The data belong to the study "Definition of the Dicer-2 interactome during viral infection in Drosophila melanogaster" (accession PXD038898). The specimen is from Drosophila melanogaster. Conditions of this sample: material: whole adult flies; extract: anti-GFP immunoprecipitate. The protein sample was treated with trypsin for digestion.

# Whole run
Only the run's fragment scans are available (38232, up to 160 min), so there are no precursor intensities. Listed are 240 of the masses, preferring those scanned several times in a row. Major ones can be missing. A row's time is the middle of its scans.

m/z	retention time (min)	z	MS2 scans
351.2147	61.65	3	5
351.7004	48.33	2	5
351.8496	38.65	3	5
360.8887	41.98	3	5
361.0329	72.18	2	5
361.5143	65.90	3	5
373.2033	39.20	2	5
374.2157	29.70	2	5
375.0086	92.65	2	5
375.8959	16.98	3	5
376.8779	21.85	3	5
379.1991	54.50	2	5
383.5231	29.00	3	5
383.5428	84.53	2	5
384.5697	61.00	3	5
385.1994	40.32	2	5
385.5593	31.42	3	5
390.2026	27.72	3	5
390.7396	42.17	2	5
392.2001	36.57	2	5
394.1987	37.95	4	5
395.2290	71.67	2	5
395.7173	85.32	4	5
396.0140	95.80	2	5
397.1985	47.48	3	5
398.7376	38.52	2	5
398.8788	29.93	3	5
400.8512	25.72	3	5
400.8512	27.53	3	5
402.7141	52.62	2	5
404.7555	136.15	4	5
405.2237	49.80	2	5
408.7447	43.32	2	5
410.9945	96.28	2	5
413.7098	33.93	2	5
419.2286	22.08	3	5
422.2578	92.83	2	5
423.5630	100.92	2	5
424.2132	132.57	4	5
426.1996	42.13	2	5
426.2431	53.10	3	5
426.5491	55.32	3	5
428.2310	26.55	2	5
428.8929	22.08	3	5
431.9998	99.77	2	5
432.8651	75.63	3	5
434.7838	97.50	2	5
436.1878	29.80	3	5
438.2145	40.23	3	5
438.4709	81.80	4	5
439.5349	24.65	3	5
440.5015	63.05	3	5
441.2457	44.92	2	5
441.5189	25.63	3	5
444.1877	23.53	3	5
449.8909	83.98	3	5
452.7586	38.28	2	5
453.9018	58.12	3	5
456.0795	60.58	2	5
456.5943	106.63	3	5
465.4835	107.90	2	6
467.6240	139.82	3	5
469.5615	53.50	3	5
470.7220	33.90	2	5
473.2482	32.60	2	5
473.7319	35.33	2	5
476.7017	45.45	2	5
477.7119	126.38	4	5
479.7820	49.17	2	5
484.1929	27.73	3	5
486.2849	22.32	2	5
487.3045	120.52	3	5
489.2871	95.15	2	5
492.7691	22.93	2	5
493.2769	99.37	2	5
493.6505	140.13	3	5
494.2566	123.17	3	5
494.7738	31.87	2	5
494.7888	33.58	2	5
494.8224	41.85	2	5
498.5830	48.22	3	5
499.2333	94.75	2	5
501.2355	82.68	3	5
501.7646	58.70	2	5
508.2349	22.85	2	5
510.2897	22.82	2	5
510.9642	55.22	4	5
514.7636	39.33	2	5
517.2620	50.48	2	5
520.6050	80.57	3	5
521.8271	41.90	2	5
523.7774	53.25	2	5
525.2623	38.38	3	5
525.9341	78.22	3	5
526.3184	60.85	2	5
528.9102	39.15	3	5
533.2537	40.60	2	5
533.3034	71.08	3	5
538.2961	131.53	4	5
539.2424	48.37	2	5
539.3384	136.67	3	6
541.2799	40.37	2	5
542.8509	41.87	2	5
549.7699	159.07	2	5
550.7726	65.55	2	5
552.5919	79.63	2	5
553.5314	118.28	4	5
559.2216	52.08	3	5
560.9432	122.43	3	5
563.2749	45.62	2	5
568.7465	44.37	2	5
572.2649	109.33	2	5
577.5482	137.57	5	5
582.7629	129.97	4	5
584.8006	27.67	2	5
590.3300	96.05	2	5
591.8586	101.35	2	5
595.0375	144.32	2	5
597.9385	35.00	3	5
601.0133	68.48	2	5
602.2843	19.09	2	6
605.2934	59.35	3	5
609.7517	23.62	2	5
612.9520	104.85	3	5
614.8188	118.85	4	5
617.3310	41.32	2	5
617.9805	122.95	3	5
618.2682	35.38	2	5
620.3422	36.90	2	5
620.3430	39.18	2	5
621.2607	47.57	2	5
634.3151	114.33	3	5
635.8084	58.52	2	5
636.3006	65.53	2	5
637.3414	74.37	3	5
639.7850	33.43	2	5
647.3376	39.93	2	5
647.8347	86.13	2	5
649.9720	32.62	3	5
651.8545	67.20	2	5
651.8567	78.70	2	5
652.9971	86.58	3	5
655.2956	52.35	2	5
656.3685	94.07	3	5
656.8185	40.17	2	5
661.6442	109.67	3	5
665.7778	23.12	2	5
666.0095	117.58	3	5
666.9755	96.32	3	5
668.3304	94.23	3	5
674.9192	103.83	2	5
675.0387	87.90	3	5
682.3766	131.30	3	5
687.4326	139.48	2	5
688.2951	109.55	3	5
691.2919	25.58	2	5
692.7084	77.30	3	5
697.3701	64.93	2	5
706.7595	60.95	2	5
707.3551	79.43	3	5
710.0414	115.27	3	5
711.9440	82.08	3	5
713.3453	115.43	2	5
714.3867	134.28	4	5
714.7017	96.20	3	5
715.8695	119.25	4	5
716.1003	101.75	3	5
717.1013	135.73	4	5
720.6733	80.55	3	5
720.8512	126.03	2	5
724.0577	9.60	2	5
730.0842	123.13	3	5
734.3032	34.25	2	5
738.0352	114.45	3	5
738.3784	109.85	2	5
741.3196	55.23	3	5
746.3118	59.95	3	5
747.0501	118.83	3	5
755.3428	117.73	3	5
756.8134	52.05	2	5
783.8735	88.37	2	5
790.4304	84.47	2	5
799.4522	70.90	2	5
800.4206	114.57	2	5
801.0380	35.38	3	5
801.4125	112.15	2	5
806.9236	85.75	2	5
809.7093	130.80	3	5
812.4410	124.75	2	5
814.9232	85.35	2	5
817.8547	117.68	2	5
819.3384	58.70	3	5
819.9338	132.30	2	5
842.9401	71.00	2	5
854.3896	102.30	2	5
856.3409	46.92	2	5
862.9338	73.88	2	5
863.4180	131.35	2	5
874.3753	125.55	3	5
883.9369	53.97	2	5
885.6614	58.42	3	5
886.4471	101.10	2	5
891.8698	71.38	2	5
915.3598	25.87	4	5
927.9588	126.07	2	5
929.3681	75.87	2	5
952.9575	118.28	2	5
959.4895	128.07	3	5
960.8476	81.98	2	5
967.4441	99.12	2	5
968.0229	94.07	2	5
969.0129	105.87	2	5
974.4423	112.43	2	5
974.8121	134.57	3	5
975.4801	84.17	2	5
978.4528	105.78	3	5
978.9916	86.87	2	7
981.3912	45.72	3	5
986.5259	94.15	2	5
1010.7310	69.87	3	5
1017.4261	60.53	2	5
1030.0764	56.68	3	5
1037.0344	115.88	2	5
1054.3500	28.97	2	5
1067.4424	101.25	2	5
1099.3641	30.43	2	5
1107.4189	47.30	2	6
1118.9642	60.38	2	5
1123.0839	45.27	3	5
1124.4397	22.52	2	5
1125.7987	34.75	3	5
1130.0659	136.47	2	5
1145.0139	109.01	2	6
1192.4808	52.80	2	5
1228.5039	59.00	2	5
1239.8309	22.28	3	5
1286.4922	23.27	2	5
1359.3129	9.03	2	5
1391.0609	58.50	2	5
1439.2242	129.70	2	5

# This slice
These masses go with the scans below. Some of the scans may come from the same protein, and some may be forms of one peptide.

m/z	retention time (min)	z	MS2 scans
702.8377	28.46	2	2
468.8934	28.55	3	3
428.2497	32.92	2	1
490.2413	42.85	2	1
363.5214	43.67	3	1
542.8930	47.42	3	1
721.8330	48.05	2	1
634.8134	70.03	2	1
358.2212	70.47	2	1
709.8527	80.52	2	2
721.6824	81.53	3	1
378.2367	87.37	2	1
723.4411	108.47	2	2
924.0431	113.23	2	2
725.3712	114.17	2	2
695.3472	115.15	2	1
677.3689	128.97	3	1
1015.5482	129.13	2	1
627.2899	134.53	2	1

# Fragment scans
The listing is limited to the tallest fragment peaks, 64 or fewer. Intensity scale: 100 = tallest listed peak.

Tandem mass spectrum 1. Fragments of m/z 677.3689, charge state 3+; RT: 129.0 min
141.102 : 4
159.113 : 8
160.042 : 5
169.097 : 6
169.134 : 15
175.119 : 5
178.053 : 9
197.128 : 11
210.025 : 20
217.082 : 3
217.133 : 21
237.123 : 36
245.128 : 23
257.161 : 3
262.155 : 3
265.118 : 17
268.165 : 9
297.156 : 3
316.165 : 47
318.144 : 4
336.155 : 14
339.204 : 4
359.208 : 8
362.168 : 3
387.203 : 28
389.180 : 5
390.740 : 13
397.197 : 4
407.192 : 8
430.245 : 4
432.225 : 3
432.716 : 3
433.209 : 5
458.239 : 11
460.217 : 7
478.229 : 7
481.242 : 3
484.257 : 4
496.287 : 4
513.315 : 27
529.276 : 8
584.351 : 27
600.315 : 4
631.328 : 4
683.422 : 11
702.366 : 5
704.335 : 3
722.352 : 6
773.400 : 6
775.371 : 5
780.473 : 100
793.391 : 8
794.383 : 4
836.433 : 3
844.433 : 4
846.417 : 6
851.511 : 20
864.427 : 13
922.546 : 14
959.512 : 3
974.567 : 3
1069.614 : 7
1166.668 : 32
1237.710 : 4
Annotation: 141.102 internal AP-CO, 169.097 internal AP, 169.134 internal PV-CO, 175.119 y1, 197.128 internal PV, 217.133 internal PF-CO, 237.123 a2, 245.128 internal PF, 257.161 y5++, 265.118 b2, 268.165 internal APV, 316.165 internal APF, 318.144 b3-H2O, 336.155 b3, 339.204 internal AAPV, 387.203 internal AAPF, 389.180 b4-H2O, 390.740 y8++, 407.192 b4, 460.217 b5-H2O, 478.229 b5, 484.257 internal PFAAP, 496.287 y5-NH3, 513.315 y5, 584.351 y6, 631.328 internal PFAAPF, 683.422 y7, 704.335 b7-H2O, 722.352 b7, 775.371 b8-H2O, 780.473 y8, 793.391 b8, 836.433 a9, 846.417 b9-H2O, 851.511 y9, 864.427 b9, 922.546 y10, 1069.614 y11, 1166.668 y12, 1237.710 y13
Call: TYAAAPFAAPFAAPVAPVAAR (0.99)

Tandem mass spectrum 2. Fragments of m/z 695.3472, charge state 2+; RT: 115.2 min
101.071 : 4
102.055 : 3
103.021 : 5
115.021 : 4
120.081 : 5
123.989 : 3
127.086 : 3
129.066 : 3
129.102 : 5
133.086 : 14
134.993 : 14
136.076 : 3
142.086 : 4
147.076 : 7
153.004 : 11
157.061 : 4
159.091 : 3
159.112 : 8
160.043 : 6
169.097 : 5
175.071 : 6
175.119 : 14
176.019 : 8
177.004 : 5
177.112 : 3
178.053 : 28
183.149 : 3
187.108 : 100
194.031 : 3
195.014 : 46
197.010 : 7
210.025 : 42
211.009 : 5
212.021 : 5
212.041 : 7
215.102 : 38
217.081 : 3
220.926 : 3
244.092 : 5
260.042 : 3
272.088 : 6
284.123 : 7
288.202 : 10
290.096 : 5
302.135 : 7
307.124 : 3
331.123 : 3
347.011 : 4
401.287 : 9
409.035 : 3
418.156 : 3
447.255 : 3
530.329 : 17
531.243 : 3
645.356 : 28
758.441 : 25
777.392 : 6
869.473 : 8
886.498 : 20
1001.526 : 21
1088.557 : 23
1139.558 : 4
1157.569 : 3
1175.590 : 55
Annotation: 101.071 imm. Q, 102.055 imm. E, 147.076 internal SS-CO, 157.061 internal SS-H2O, 175.071 internal SS, 175.119 y1, 187.108 a2, 215.102 b2, 244.092 internal DQ, 272.088 internal SSD-H2O, 284.123 b3-H2O, 288.202 y2, 290.096 internal SSD, 302.135 b3, 331.123 internal SDQ, 401.287 y3, 418.156 internal SSDQ, 530.329 y4, 645.356 y5, 758.441 y6, 869.473 y7-NH3, 886.498 y7, 1001.526 y8, 1088.557 y9, 1157.569 y10-H2O, 1175.590 y10
Call: DVSSDQLDEILR (0.99)

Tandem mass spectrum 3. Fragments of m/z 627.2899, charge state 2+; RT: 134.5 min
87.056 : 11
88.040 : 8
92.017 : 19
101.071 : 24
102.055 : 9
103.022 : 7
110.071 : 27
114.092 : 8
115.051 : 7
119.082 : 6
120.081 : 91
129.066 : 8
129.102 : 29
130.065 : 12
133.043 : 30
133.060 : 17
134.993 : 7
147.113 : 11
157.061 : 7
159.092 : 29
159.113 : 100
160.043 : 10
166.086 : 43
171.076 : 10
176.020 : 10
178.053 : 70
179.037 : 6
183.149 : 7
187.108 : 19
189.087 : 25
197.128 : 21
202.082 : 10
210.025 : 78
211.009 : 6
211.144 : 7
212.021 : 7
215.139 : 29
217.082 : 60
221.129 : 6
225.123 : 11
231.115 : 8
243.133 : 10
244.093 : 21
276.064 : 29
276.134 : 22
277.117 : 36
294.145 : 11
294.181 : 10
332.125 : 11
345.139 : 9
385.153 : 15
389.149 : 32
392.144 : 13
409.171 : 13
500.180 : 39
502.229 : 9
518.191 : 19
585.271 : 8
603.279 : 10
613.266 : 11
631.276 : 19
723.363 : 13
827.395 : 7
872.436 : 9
Annotation: 88.040 imm. D, 101.071 imm. Q, 102.055 a1, 120.081 imm. F, 133.043 imm. C(cam), 166.086 y1, 215.139 a2, 225.123 b2-H2O, 243.133 b2, 276.134 y2-H2O, 277.117 y2-NH3, 294.145 y2, 345.139 internal TDQ, 385.153 b3-H2O, 389.149 internal IC[Carbamidomethyl]D, 392.144 y3-NH3, 409.171 y3, 500.180 b4-H2O, 502.229 internal IC[Carbamidomethyl]DL, 518.191 b4, 603.279 a5, 613.266 b5-H2O, 631.276 b5, 827.395 b7-H2O
Call: EIC[Carbamidomethyl]DLLTDQF (0.99)

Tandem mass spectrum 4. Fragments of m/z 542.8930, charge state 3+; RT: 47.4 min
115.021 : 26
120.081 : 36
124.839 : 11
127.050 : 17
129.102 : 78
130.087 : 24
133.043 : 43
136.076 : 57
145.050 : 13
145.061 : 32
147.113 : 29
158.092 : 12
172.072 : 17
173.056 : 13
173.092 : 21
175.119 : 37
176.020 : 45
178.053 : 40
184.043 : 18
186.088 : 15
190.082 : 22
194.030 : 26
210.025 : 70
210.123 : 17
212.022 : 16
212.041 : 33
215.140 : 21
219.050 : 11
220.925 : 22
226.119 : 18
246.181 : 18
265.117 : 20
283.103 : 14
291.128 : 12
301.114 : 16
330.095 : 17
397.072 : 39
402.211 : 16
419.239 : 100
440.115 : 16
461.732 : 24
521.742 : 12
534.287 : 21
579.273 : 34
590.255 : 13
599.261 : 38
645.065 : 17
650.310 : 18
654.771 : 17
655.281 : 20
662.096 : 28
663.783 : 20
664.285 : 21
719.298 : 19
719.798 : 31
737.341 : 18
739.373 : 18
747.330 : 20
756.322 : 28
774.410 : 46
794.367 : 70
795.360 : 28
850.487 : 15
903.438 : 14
Annotation: 120.081 imm. F, 133.043 imm. C(cam), 145.061 a2, 158.092 y1-NH3, 173.056 b2, 175.119 y1, 210.123 y3++, 283.103 b3-H2O, 301.114 b3, 402.211 y3-NH3, 419.239 y3, 461.732 y8++, 579.273 y4, 590.255 y10-H2O++, 599.261 y10++, 650.310 y5, 654.771 y11-H2O++, 663.783 y11++, 664.285 y11++ iso1, 719.298 y12-NH3++, 719.798 y12-NH3++ iso1, 737.341 y6, 756.322 y13++, 794.367 y7
Call: N[Deamidated]GQEC[Carbamidomethyl]DKGSAC[Carbamidomethyl]PFR (0.98)

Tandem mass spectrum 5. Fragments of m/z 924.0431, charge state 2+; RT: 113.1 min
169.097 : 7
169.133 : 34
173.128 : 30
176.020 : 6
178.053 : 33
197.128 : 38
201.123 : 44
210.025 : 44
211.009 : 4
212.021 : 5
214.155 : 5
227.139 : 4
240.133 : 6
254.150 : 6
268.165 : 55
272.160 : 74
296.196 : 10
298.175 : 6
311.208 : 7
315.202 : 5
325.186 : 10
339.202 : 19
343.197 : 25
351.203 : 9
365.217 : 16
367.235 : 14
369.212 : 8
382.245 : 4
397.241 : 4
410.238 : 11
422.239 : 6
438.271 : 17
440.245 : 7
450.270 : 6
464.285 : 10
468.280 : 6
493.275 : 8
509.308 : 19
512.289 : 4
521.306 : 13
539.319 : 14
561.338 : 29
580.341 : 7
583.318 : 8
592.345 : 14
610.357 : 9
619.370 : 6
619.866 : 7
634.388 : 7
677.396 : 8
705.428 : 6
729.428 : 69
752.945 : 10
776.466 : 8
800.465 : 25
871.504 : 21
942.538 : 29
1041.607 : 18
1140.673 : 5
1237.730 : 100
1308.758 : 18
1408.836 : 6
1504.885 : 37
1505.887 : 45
Annotation: 169.097 internal AP, 169.133 internal PV-CO, 173.128 a2, 197.128 internal PV, 201.123 b2, 240.133 internal AAP, 254.150 b3-H2O, 268.165 internal APV, 272.160 b3, 296.196 internal PVV, 315.202 a4, 325.186 b4-H2O, 339.202 internal VAAP, 343.197 b4, 365.217 y3, 367.235 internal VAPV, 422.239 b5-H2O, 438.271 internal PVVAA, 440.245 b5, 464.285 y4, 509.308 internal PVVAAA, 512.289 internal PAPVF, 521.306 y11++, 539.319 b6, 561.338 y5, 592.345 b7-H2O, 610.357 b7, 619.370 y13++, 619.866 y13++ iso1, 729.428 y7, 752.945 y16++, 800.465 y8, 871.504 y9, 942.538 y10, 1041.607 y11, 1140.673 y12, 1237.730 y13, 1308.758 y14, 1504.885 y16, 1505.887 y16 iso1
Call: TVAAPVAPVVAAAPAPVFAK (0.99)

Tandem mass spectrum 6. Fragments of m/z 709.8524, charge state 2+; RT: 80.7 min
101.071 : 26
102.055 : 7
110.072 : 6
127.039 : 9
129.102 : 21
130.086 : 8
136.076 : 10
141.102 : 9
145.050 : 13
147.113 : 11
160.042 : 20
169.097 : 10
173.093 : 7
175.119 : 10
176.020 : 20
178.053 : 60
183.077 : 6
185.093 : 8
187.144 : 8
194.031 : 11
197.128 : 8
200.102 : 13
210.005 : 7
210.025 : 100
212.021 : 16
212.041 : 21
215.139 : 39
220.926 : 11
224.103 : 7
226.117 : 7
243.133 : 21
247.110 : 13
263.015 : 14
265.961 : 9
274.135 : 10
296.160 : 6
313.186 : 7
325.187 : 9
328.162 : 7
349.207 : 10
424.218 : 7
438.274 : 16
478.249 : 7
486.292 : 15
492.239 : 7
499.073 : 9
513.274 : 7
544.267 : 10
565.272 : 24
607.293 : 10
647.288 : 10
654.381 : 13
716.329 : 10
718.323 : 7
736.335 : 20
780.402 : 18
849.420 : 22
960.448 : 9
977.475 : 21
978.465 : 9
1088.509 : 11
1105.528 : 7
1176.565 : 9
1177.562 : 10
Annotation: 101.071 imm. Q, 102.055 a1, 129.102 y1-H2O, 130.086 y1-NH3, 147.113 y1, 215.139 a2, 243.133 b2, 296.160 b3-H2O, 313.186 internal LAQ, 328.162 internal AQQ, 349.207 y3, 424.218 b4-H2O, 478.249 y4, 544.267 y9-H2O++, 607.293 y5, 718.323 y6-H2O, 736.335 y6, 849.420 y7, 960.448 y8-NH3, 977.475 y8, 1088.509 y9-NH3, 1105.528 y9, 1176.565 y10, 1177.562 y10 iso1
Call: ELAQQIEEETTK (0.99)

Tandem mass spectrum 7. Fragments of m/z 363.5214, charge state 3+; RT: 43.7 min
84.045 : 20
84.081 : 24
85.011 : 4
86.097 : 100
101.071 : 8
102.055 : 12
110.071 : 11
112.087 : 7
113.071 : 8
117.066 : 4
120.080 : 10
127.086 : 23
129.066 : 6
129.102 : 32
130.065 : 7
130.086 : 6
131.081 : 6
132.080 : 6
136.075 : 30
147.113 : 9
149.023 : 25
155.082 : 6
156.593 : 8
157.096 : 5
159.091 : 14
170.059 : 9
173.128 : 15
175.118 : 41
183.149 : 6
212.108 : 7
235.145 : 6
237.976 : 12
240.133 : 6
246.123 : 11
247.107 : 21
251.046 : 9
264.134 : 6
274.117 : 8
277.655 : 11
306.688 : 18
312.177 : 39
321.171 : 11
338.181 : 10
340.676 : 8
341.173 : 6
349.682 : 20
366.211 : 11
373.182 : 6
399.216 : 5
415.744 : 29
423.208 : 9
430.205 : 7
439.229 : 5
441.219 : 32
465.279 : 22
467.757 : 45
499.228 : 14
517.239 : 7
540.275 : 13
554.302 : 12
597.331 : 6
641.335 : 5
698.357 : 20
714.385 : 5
Annotation: 84.045 imm. E-H2O, 86.097 imm. L/I, 101.071 a1, 102.055 imm. E, 110.071 imm. H, 112.087 imm. R-NH3, 129.102 internal VG-CO, 136.075 imm. Y, 156.593 y2++, 157.096 internal VG, 175.118 y1, 212.108 y3-H2O++, 264.134 a2, 274.117 b2-H2O, 277.655 y4++, 312.177 y2, 321.171 y5++, 340.676 y6-H2O++, 349.682 y6++, 373.182 b3-H2O, 399.216 y7++, 423.208 y3-H2O, 430.205 b4-H2O, 441.219 y3, 517.239 b5-H2O, 554.302 y4, 641.335 y5, 698.357 y6
Call: QYVGSLEHR (0.99)

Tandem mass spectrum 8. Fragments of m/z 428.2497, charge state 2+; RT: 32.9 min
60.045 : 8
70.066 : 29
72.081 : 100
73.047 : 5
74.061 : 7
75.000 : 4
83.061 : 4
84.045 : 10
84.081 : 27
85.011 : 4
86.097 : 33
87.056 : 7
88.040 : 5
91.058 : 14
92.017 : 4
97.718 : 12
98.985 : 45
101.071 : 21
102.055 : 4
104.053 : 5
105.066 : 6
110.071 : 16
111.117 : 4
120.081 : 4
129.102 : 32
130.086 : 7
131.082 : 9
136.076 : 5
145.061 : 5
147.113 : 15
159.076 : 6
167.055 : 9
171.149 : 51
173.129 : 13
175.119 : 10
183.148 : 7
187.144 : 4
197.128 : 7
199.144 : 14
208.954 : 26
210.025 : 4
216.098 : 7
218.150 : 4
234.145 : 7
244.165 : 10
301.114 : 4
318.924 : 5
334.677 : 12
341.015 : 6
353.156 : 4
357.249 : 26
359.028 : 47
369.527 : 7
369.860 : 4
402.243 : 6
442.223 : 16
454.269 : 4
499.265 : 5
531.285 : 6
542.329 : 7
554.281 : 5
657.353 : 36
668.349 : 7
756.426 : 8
Annotation: 70.066 imm. P, 72.081 imm. V, 84.045 imm. Q-NH3, 84.081 imm. K-NH3, 86.097 imm. L/I, 88.040 imm. D, 101.071 imm. Q, 129.102 y1-H2O, 130.086 y1-NH3, 147.113 y1, 171.149 a2, 199.144 b2, 301.114 internal DGQ, 357.249 y3, 542.329 y5, 657.353 y6, 756.426 y7
Call: VVDGQPLK (0.98)

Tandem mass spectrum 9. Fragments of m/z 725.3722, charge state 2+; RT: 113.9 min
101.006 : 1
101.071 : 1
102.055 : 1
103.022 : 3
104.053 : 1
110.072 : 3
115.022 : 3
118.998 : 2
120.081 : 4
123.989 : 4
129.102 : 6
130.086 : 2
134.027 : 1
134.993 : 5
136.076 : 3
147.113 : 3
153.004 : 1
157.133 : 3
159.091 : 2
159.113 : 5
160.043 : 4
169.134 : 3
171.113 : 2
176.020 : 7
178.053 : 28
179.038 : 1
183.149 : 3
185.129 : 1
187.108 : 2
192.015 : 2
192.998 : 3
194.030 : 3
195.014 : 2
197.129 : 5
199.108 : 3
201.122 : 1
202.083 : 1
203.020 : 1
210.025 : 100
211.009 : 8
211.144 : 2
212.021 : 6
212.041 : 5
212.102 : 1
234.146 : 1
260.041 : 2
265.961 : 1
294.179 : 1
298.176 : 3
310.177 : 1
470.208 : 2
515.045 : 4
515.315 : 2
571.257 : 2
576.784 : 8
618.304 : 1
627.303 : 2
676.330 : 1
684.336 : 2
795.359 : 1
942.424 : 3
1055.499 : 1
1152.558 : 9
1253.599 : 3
Annotation: 102.055 imm. E, 129.102 y1-H2O, 130.086 y1-NH3, 136.076 imm. Y, 147.113 y1, 169.134 a2, 197.129 b2, 298.176 b3, 310.177 y2, 470.208 y3, 571.257 y4, 576.784 y9++, 618.304 y10-H2O++, 627.303 y10++, 684.336 y5, 795.359 y6-H2O, 942.424 y7, 1055.499 y8, 1152.558 y9, 1253.599 y10
Call: VPTPLEEITC[Carbamidomethyl]YK (0.90)

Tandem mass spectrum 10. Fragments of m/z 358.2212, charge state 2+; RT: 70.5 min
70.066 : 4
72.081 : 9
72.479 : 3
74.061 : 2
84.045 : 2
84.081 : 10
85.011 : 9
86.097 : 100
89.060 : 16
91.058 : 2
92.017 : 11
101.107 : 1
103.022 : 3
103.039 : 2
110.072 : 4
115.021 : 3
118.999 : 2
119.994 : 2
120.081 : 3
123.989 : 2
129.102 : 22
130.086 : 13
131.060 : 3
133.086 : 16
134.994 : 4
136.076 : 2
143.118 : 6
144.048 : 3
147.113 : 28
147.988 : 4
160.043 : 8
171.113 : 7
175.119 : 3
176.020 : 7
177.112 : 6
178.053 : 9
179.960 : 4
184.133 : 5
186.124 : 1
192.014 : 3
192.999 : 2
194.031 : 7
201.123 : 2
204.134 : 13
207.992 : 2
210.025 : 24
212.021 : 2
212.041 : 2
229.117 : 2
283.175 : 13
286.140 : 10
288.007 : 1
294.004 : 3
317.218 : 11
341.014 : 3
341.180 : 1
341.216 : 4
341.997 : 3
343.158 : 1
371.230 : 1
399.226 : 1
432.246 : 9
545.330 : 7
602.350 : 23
Annotation: 84.081 imm. K-NH3, 86.097 imm. L/I, 101.107 imm. K, 129.102 y1-H2O, 130.086 y1-NH3, 143.118 a2, 147.113 y1, 171.113 b2, 186.124 y2-H2O, 201.123 internal ID-CO, 204.134 y2, 229.117 internal ID, 286.140 internal GID, 317.218 y3, 371.230 a4, 399.226 b4, 432.246 y4, 545.330 y5, 602.350 y6
Call: LGIDLGK (0.99)

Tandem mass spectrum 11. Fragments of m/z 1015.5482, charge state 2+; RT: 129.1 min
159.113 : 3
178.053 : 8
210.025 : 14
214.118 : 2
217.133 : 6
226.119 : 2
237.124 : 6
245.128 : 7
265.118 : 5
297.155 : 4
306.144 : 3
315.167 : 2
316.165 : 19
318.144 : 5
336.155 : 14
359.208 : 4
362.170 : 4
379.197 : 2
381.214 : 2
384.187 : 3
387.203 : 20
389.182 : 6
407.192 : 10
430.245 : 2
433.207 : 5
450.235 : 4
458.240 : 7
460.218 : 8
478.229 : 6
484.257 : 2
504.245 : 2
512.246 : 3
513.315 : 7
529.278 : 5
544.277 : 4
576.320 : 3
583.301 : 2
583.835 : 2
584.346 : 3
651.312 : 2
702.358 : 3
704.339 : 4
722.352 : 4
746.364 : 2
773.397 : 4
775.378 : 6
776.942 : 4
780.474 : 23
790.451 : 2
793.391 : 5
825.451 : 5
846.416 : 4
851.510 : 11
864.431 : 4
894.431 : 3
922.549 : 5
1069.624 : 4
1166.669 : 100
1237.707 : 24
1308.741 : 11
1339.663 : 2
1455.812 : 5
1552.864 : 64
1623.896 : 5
Same neutral mass as scan 1, at another charge and at about the same time. The peaks in common include that scan's y5, y6, y8, y9, y10, y11, y12 and y13.
Annotation: 214.118 internal AAA, 217.133 internal PF-CO, 237.124 a2, 245.128 internal PF, 265.118 b2, 306.144 internal YAA, 316.165 internal APF, 318.144 b3-H2O, 336.155 b3, 379.197 a4, 387.203 internal AAPF, 389.182 b4-H2O, 407.192 b4, 450.235 a5, 460.218 b5-H2O, 478.229 b5, 484.257 internal PFAAP, 513.315 y5, 583.835 y12++, 584.346 y6, 704.339 b7-H2O, 722.352 b7, 775.378 b8-H2O, 776.942 y16++, 780.474 y8, 793.391 b8, 846.416 b9-H2O, 851.510 y9, 864.431 b9, 922.549 y10, 1069.624 y11, 1166.669 y12, 1237.707 y13, 1308.741 y14, 1455.812 y15, 1552.864 y16, 1623.896 y17
Call: TYAAAPFAAPFAAPVAPVAAR (0.99)

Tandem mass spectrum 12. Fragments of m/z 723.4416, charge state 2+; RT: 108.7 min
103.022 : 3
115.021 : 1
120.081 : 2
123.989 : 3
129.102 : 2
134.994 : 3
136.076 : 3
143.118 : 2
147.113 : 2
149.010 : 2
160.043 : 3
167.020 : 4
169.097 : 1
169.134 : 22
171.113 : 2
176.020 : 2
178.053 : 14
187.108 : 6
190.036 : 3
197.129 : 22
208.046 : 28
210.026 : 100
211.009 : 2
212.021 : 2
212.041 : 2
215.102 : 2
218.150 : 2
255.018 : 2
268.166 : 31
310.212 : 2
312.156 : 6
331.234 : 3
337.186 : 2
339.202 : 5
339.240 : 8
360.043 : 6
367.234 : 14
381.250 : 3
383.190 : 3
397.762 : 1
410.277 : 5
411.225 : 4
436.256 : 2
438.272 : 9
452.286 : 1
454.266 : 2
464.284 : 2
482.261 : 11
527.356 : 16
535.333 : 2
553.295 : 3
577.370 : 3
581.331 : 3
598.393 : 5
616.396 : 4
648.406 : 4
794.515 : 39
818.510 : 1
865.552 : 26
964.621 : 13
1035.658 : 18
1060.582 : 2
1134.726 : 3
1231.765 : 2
Annotation: 129.102 y1-H2O, 147.113 y1, 187.108 a2, 215.102 b2, 218.150 y2, 268.166 internal PVA, 310.212 internal PVL, 312.156 b3, 331.234 y3, 339.202 internal AVAP, 367.234 internal VPVA, 381.250 internal APVL, 397.762 y8++, 411.225 b4, 438.272 internal PVAVA, 454.266 a5, 464.284 internal PVAPV, 482.261 b5, 527.356 y5, 577.370 internal PVAPVL, 581.331 b6, 598.393 y6, 616.396 y13++, 794.515 y8, 865.552 y9, 964.621 y10, 1035.658 y11, 1134.726 y12
Call: DVPVAVAPVAPVLAK (0.99)

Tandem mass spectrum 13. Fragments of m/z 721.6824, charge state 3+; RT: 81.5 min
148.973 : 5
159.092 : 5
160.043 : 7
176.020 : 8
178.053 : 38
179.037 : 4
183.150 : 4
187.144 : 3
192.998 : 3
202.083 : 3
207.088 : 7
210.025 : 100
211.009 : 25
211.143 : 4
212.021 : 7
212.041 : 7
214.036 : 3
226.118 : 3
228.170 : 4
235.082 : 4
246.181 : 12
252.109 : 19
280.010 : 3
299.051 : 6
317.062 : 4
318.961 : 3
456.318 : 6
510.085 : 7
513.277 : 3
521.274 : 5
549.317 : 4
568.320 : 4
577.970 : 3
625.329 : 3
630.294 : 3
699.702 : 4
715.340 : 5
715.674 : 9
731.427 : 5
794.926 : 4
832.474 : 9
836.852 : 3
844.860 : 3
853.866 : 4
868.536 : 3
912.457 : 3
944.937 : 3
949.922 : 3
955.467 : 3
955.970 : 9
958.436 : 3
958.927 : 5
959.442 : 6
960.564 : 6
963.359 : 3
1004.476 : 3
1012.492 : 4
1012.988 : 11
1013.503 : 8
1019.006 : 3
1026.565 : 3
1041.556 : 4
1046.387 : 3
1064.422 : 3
Annotation: no assignments
Call: unidentified

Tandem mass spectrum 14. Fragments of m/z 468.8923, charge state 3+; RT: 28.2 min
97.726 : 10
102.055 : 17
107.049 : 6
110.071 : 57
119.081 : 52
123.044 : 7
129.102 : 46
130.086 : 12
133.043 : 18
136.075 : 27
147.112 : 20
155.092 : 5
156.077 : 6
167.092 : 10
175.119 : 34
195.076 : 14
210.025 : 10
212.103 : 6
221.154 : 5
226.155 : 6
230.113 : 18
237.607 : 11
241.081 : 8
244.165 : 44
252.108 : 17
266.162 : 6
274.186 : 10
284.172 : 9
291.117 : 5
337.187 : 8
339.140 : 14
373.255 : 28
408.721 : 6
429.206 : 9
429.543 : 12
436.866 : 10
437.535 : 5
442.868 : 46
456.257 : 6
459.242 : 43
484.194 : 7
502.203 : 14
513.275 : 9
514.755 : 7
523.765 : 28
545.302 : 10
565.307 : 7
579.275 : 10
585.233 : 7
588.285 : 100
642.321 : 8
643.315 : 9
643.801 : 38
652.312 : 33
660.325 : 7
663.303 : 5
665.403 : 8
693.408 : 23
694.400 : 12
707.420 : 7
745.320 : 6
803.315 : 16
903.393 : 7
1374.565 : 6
Annotation: 102.055 imm. E, 175.119 y1, 212.103 b2-H2O, 230.113 b2, 274.186 y2, 373.255 y3, 408.721 y7++, 459.242 y8++, 514.755 y9-H2O++, 523.765 y9++, 545.302 y5, 579.275 y10-H2O++, 588.285 y10++, 642.321 y6-H2O, 643.801 y11-NH3++, 652.312 y11++, 660.325 y6
Call: TQEETRDGDVVR (0.90)

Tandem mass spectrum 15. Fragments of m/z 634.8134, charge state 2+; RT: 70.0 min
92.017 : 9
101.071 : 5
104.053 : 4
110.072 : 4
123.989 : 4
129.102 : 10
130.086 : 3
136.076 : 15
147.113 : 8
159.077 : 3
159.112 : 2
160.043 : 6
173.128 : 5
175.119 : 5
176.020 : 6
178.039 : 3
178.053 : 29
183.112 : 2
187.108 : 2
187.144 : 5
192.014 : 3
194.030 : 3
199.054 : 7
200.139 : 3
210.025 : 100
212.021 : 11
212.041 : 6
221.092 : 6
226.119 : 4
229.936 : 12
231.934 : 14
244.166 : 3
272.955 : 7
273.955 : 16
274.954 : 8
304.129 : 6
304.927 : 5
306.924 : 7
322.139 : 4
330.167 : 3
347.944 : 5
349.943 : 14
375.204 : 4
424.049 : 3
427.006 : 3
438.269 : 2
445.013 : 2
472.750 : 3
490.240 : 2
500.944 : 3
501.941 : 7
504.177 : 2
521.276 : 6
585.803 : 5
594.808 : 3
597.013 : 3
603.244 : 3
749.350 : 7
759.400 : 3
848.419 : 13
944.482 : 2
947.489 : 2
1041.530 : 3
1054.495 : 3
Annotation: 129.102 y1-H2O, 130.086 y1-NH3, 136.076 imm. Y, 147.113 y1, 221.092 b2, 304.129 b3-H2O, 322.139 b3, 749.350 y6, 848.419 y7, 947.489 y8
Call: YGTVVEC[Carbamidomethyl]DVVK (0.90)

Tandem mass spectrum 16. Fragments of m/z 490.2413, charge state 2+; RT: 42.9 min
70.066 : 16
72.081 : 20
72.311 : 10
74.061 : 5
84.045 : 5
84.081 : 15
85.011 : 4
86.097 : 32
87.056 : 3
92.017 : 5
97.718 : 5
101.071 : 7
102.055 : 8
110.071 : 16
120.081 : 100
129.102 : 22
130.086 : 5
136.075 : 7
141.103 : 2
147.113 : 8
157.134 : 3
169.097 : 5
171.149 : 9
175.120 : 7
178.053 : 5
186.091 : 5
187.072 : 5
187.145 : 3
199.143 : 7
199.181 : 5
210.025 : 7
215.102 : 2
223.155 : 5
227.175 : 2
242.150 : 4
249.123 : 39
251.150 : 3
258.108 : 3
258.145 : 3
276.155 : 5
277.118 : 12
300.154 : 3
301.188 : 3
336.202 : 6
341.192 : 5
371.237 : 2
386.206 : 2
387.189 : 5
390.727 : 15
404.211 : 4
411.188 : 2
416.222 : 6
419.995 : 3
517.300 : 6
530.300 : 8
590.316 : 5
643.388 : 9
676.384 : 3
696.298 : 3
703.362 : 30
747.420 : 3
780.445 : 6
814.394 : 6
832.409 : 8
Annotation: 84.045 imm. E-H2O, 84.081 imm. K-NH3, 86.097 imm. L/I, 101.071 imm. Q, 102.055 imm. E, 120.081 imm. F, 129.102 y1-H2O, 130.086 y1-NH3, 147.113 y1, 187.072 internal EG, 242.150 internal IQ, 249.123 a2, 258.108 internal QE, 258.145 y2-H2O, 276.155 y2, 277.118 b2, 300.154 internal GEI, 386.206 y3-H2O, 387.189 y3-NH3, 404.211 y3, 517.300 y4, 703.362 y6, 814.394 y7-H2O, 832.409 y7
Call: FEGEIQEK (0.99)

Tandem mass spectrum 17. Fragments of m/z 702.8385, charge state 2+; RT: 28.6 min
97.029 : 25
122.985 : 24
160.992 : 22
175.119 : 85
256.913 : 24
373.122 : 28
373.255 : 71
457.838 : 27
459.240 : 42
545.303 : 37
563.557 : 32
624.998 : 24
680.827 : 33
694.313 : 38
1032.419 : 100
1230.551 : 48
The same neutral mass as scan 14, at another charge and at about the same time. Recurring here: that scan's y1, y3, y5 and y8++.
Annotation: 175.119 y1, 373.255 y3, 459.240 y8++, 545.303 y5, 694.313 precursor-NH3++, 1032.419 b9, 1230.551 b11
Call: TQEETRDGDVVR (0.90)

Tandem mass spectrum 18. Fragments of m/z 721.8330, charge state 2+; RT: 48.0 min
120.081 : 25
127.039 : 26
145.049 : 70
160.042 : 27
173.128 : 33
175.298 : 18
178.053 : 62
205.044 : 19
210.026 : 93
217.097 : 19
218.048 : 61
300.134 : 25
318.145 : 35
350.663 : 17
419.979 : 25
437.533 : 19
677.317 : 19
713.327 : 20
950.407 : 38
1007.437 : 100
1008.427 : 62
Annotation: no assignments
Call: not identified

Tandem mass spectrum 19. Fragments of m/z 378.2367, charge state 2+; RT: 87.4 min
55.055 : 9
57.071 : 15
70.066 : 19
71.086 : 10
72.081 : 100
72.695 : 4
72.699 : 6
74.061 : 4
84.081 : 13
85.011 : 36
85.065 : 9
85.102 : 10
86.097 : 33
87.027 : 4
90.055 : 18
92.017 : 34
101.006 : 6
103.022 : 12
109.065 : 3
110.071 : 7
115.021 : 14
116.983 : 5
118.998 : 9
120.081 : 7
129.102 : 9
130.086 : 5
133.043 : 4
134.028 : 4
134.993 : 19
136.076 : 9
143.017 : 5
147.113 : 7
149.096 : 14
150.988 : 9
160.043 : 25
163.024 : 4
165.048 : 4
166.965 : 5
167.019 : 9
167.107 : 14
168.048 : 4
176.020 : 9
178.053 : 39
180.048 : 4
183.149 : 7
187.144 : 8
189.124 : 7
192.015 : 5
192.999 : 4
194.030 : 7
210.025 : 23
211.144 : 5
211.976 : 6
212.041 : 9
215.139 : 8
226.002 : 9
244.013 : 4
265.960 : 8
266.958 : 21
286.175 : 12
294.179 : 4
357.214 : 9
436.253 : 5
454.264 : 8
Annotation: 70.066 imm. P, 72.081 imm. V, 74.061 a1, 86.097 imm. L/I, 90.055 y1, 187.144 a2, 189.124 y2, 215.139 b2, 286.175 b3, 357.214 b4, 436.253 b5-H2O, 454.264 b5
Call: TLAAPIVA (0.98)

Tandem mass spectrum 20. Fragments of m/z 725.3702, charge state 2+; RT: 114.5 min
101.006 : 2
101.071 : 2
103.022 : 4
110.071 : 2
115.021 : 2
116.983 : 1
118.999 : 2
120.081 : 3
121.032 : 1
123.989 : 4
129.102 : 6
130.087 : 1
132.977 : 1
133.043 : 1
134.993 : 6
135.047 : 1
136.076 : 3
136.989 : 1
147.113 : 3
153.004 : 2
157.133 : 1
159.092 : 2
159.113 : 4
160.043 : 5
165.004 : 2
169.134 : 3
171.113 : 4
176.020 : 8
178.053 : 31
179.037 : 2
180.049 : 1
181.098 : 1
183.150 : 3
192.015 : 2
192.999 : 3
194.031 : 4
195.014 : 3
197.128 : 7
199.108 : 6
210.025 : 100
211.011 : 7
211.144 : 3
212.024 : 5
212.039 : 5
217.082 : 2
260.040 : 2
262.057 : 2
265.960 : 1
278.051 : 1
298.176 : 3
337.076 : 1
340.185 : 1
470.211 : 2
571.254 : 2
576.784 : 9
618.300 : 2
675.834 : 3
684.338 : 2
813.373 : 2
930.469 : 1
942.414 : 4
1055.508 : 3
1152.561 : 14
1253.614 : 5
Same precursor as scan 9. Recurring here: that scan's y1, y3, y4, y5, y8, y9, y9++ and y10.
Annotation: 129.102 y1-H2O, 130.087 y1-NH3, 133.043 imm. C(cam), 136.076 imm. Y, 147.113 y1, 169.134 a2, 197.128 b2, 298.176 b3, 340.185 internal PLE, 470.211 y3, 571.254 y4, 576.784 y9++, 618.300 y10-H2O++, 675.834 y11++, 684.338 y5, 1055.508 y8, 1152.561 y9, 1253.614 y10
Call: VPTPLEEITC[Carbamidomethyl]YK (0.99)

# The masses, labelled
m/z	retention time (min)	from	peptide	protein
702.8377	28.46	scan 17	TQEETRDGDVVR	Cpr64Ad
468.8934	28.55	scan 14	TQEETRDGDVVR	Cpr64Ad
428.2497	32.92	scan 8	VVDGQPLK	lark
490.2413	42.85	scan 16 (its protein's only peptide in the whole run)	FEGEIQEK	Ing5 (rests on one peptide)
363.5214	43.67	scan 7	QYVGSLEHR	Clp
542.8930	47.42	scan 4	N[Deamidated]GQEC[Carbamidomethyl]DKGSAC[Carbamidomethyl]PFR	Clp
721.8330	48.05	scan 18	unassigned	-
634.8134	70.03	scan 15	YGTVVEC[Carbamidomethyl]DVVK	lark
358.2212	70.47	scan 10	LGIDLGK	Prps
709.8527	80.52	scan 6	ELAQQIEEETTK	Probable ATP-dependent RNA helicase DDX23 (Q9VJ74)
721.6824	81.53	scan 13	unassigned	-
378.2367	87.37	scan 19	TLAAPIVA	Cpr64Ad
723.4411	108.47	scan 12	DVPVAVAPVAPVLAK	Cpr64Ad
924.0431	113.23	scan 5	TVAAPVAPVVAAAPAPVFAK	Cpr64Ad
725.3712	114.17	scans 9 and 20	VPTPLEEITC[Carbamidomethyl]YK	Clp
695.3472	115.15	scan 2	DVSSDQLDEILR	Atpalpha
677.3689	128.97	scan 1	TYAAAPFAAPFAAPVAPVAAR	Cpr64Ad
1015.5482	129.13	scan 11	TYAAAPFAAPFAAPVAPVAAR	Cpr64Ad
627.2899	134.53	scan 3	EIC[Carbamidomethyl]DLLTDQF	AP-2alpha

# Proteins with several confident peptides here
- Scans 1, 5, 11, 12, 14, 17 and 19: 5 peptides of Cuticular protein 64Ad (Cpr64Ad, Q9VZF9). These scans cover residues 79-99, 162-173 and 205-247 of its 247 residues.
- Scans 4, 7, 9 and 20: 3 peptides of Cleavage and polyadenylation specificity factor subunit 4 (Clp, Q9VPT8). These scans cover residues 47-60, 206-214 and 259-270 of its 296 residues.
- Scans 8 and 15: 2 peptides of RNA-binding protein lark (lark, Q94901). These scans cover residues 30-40 and 143-150 of its 352 residues.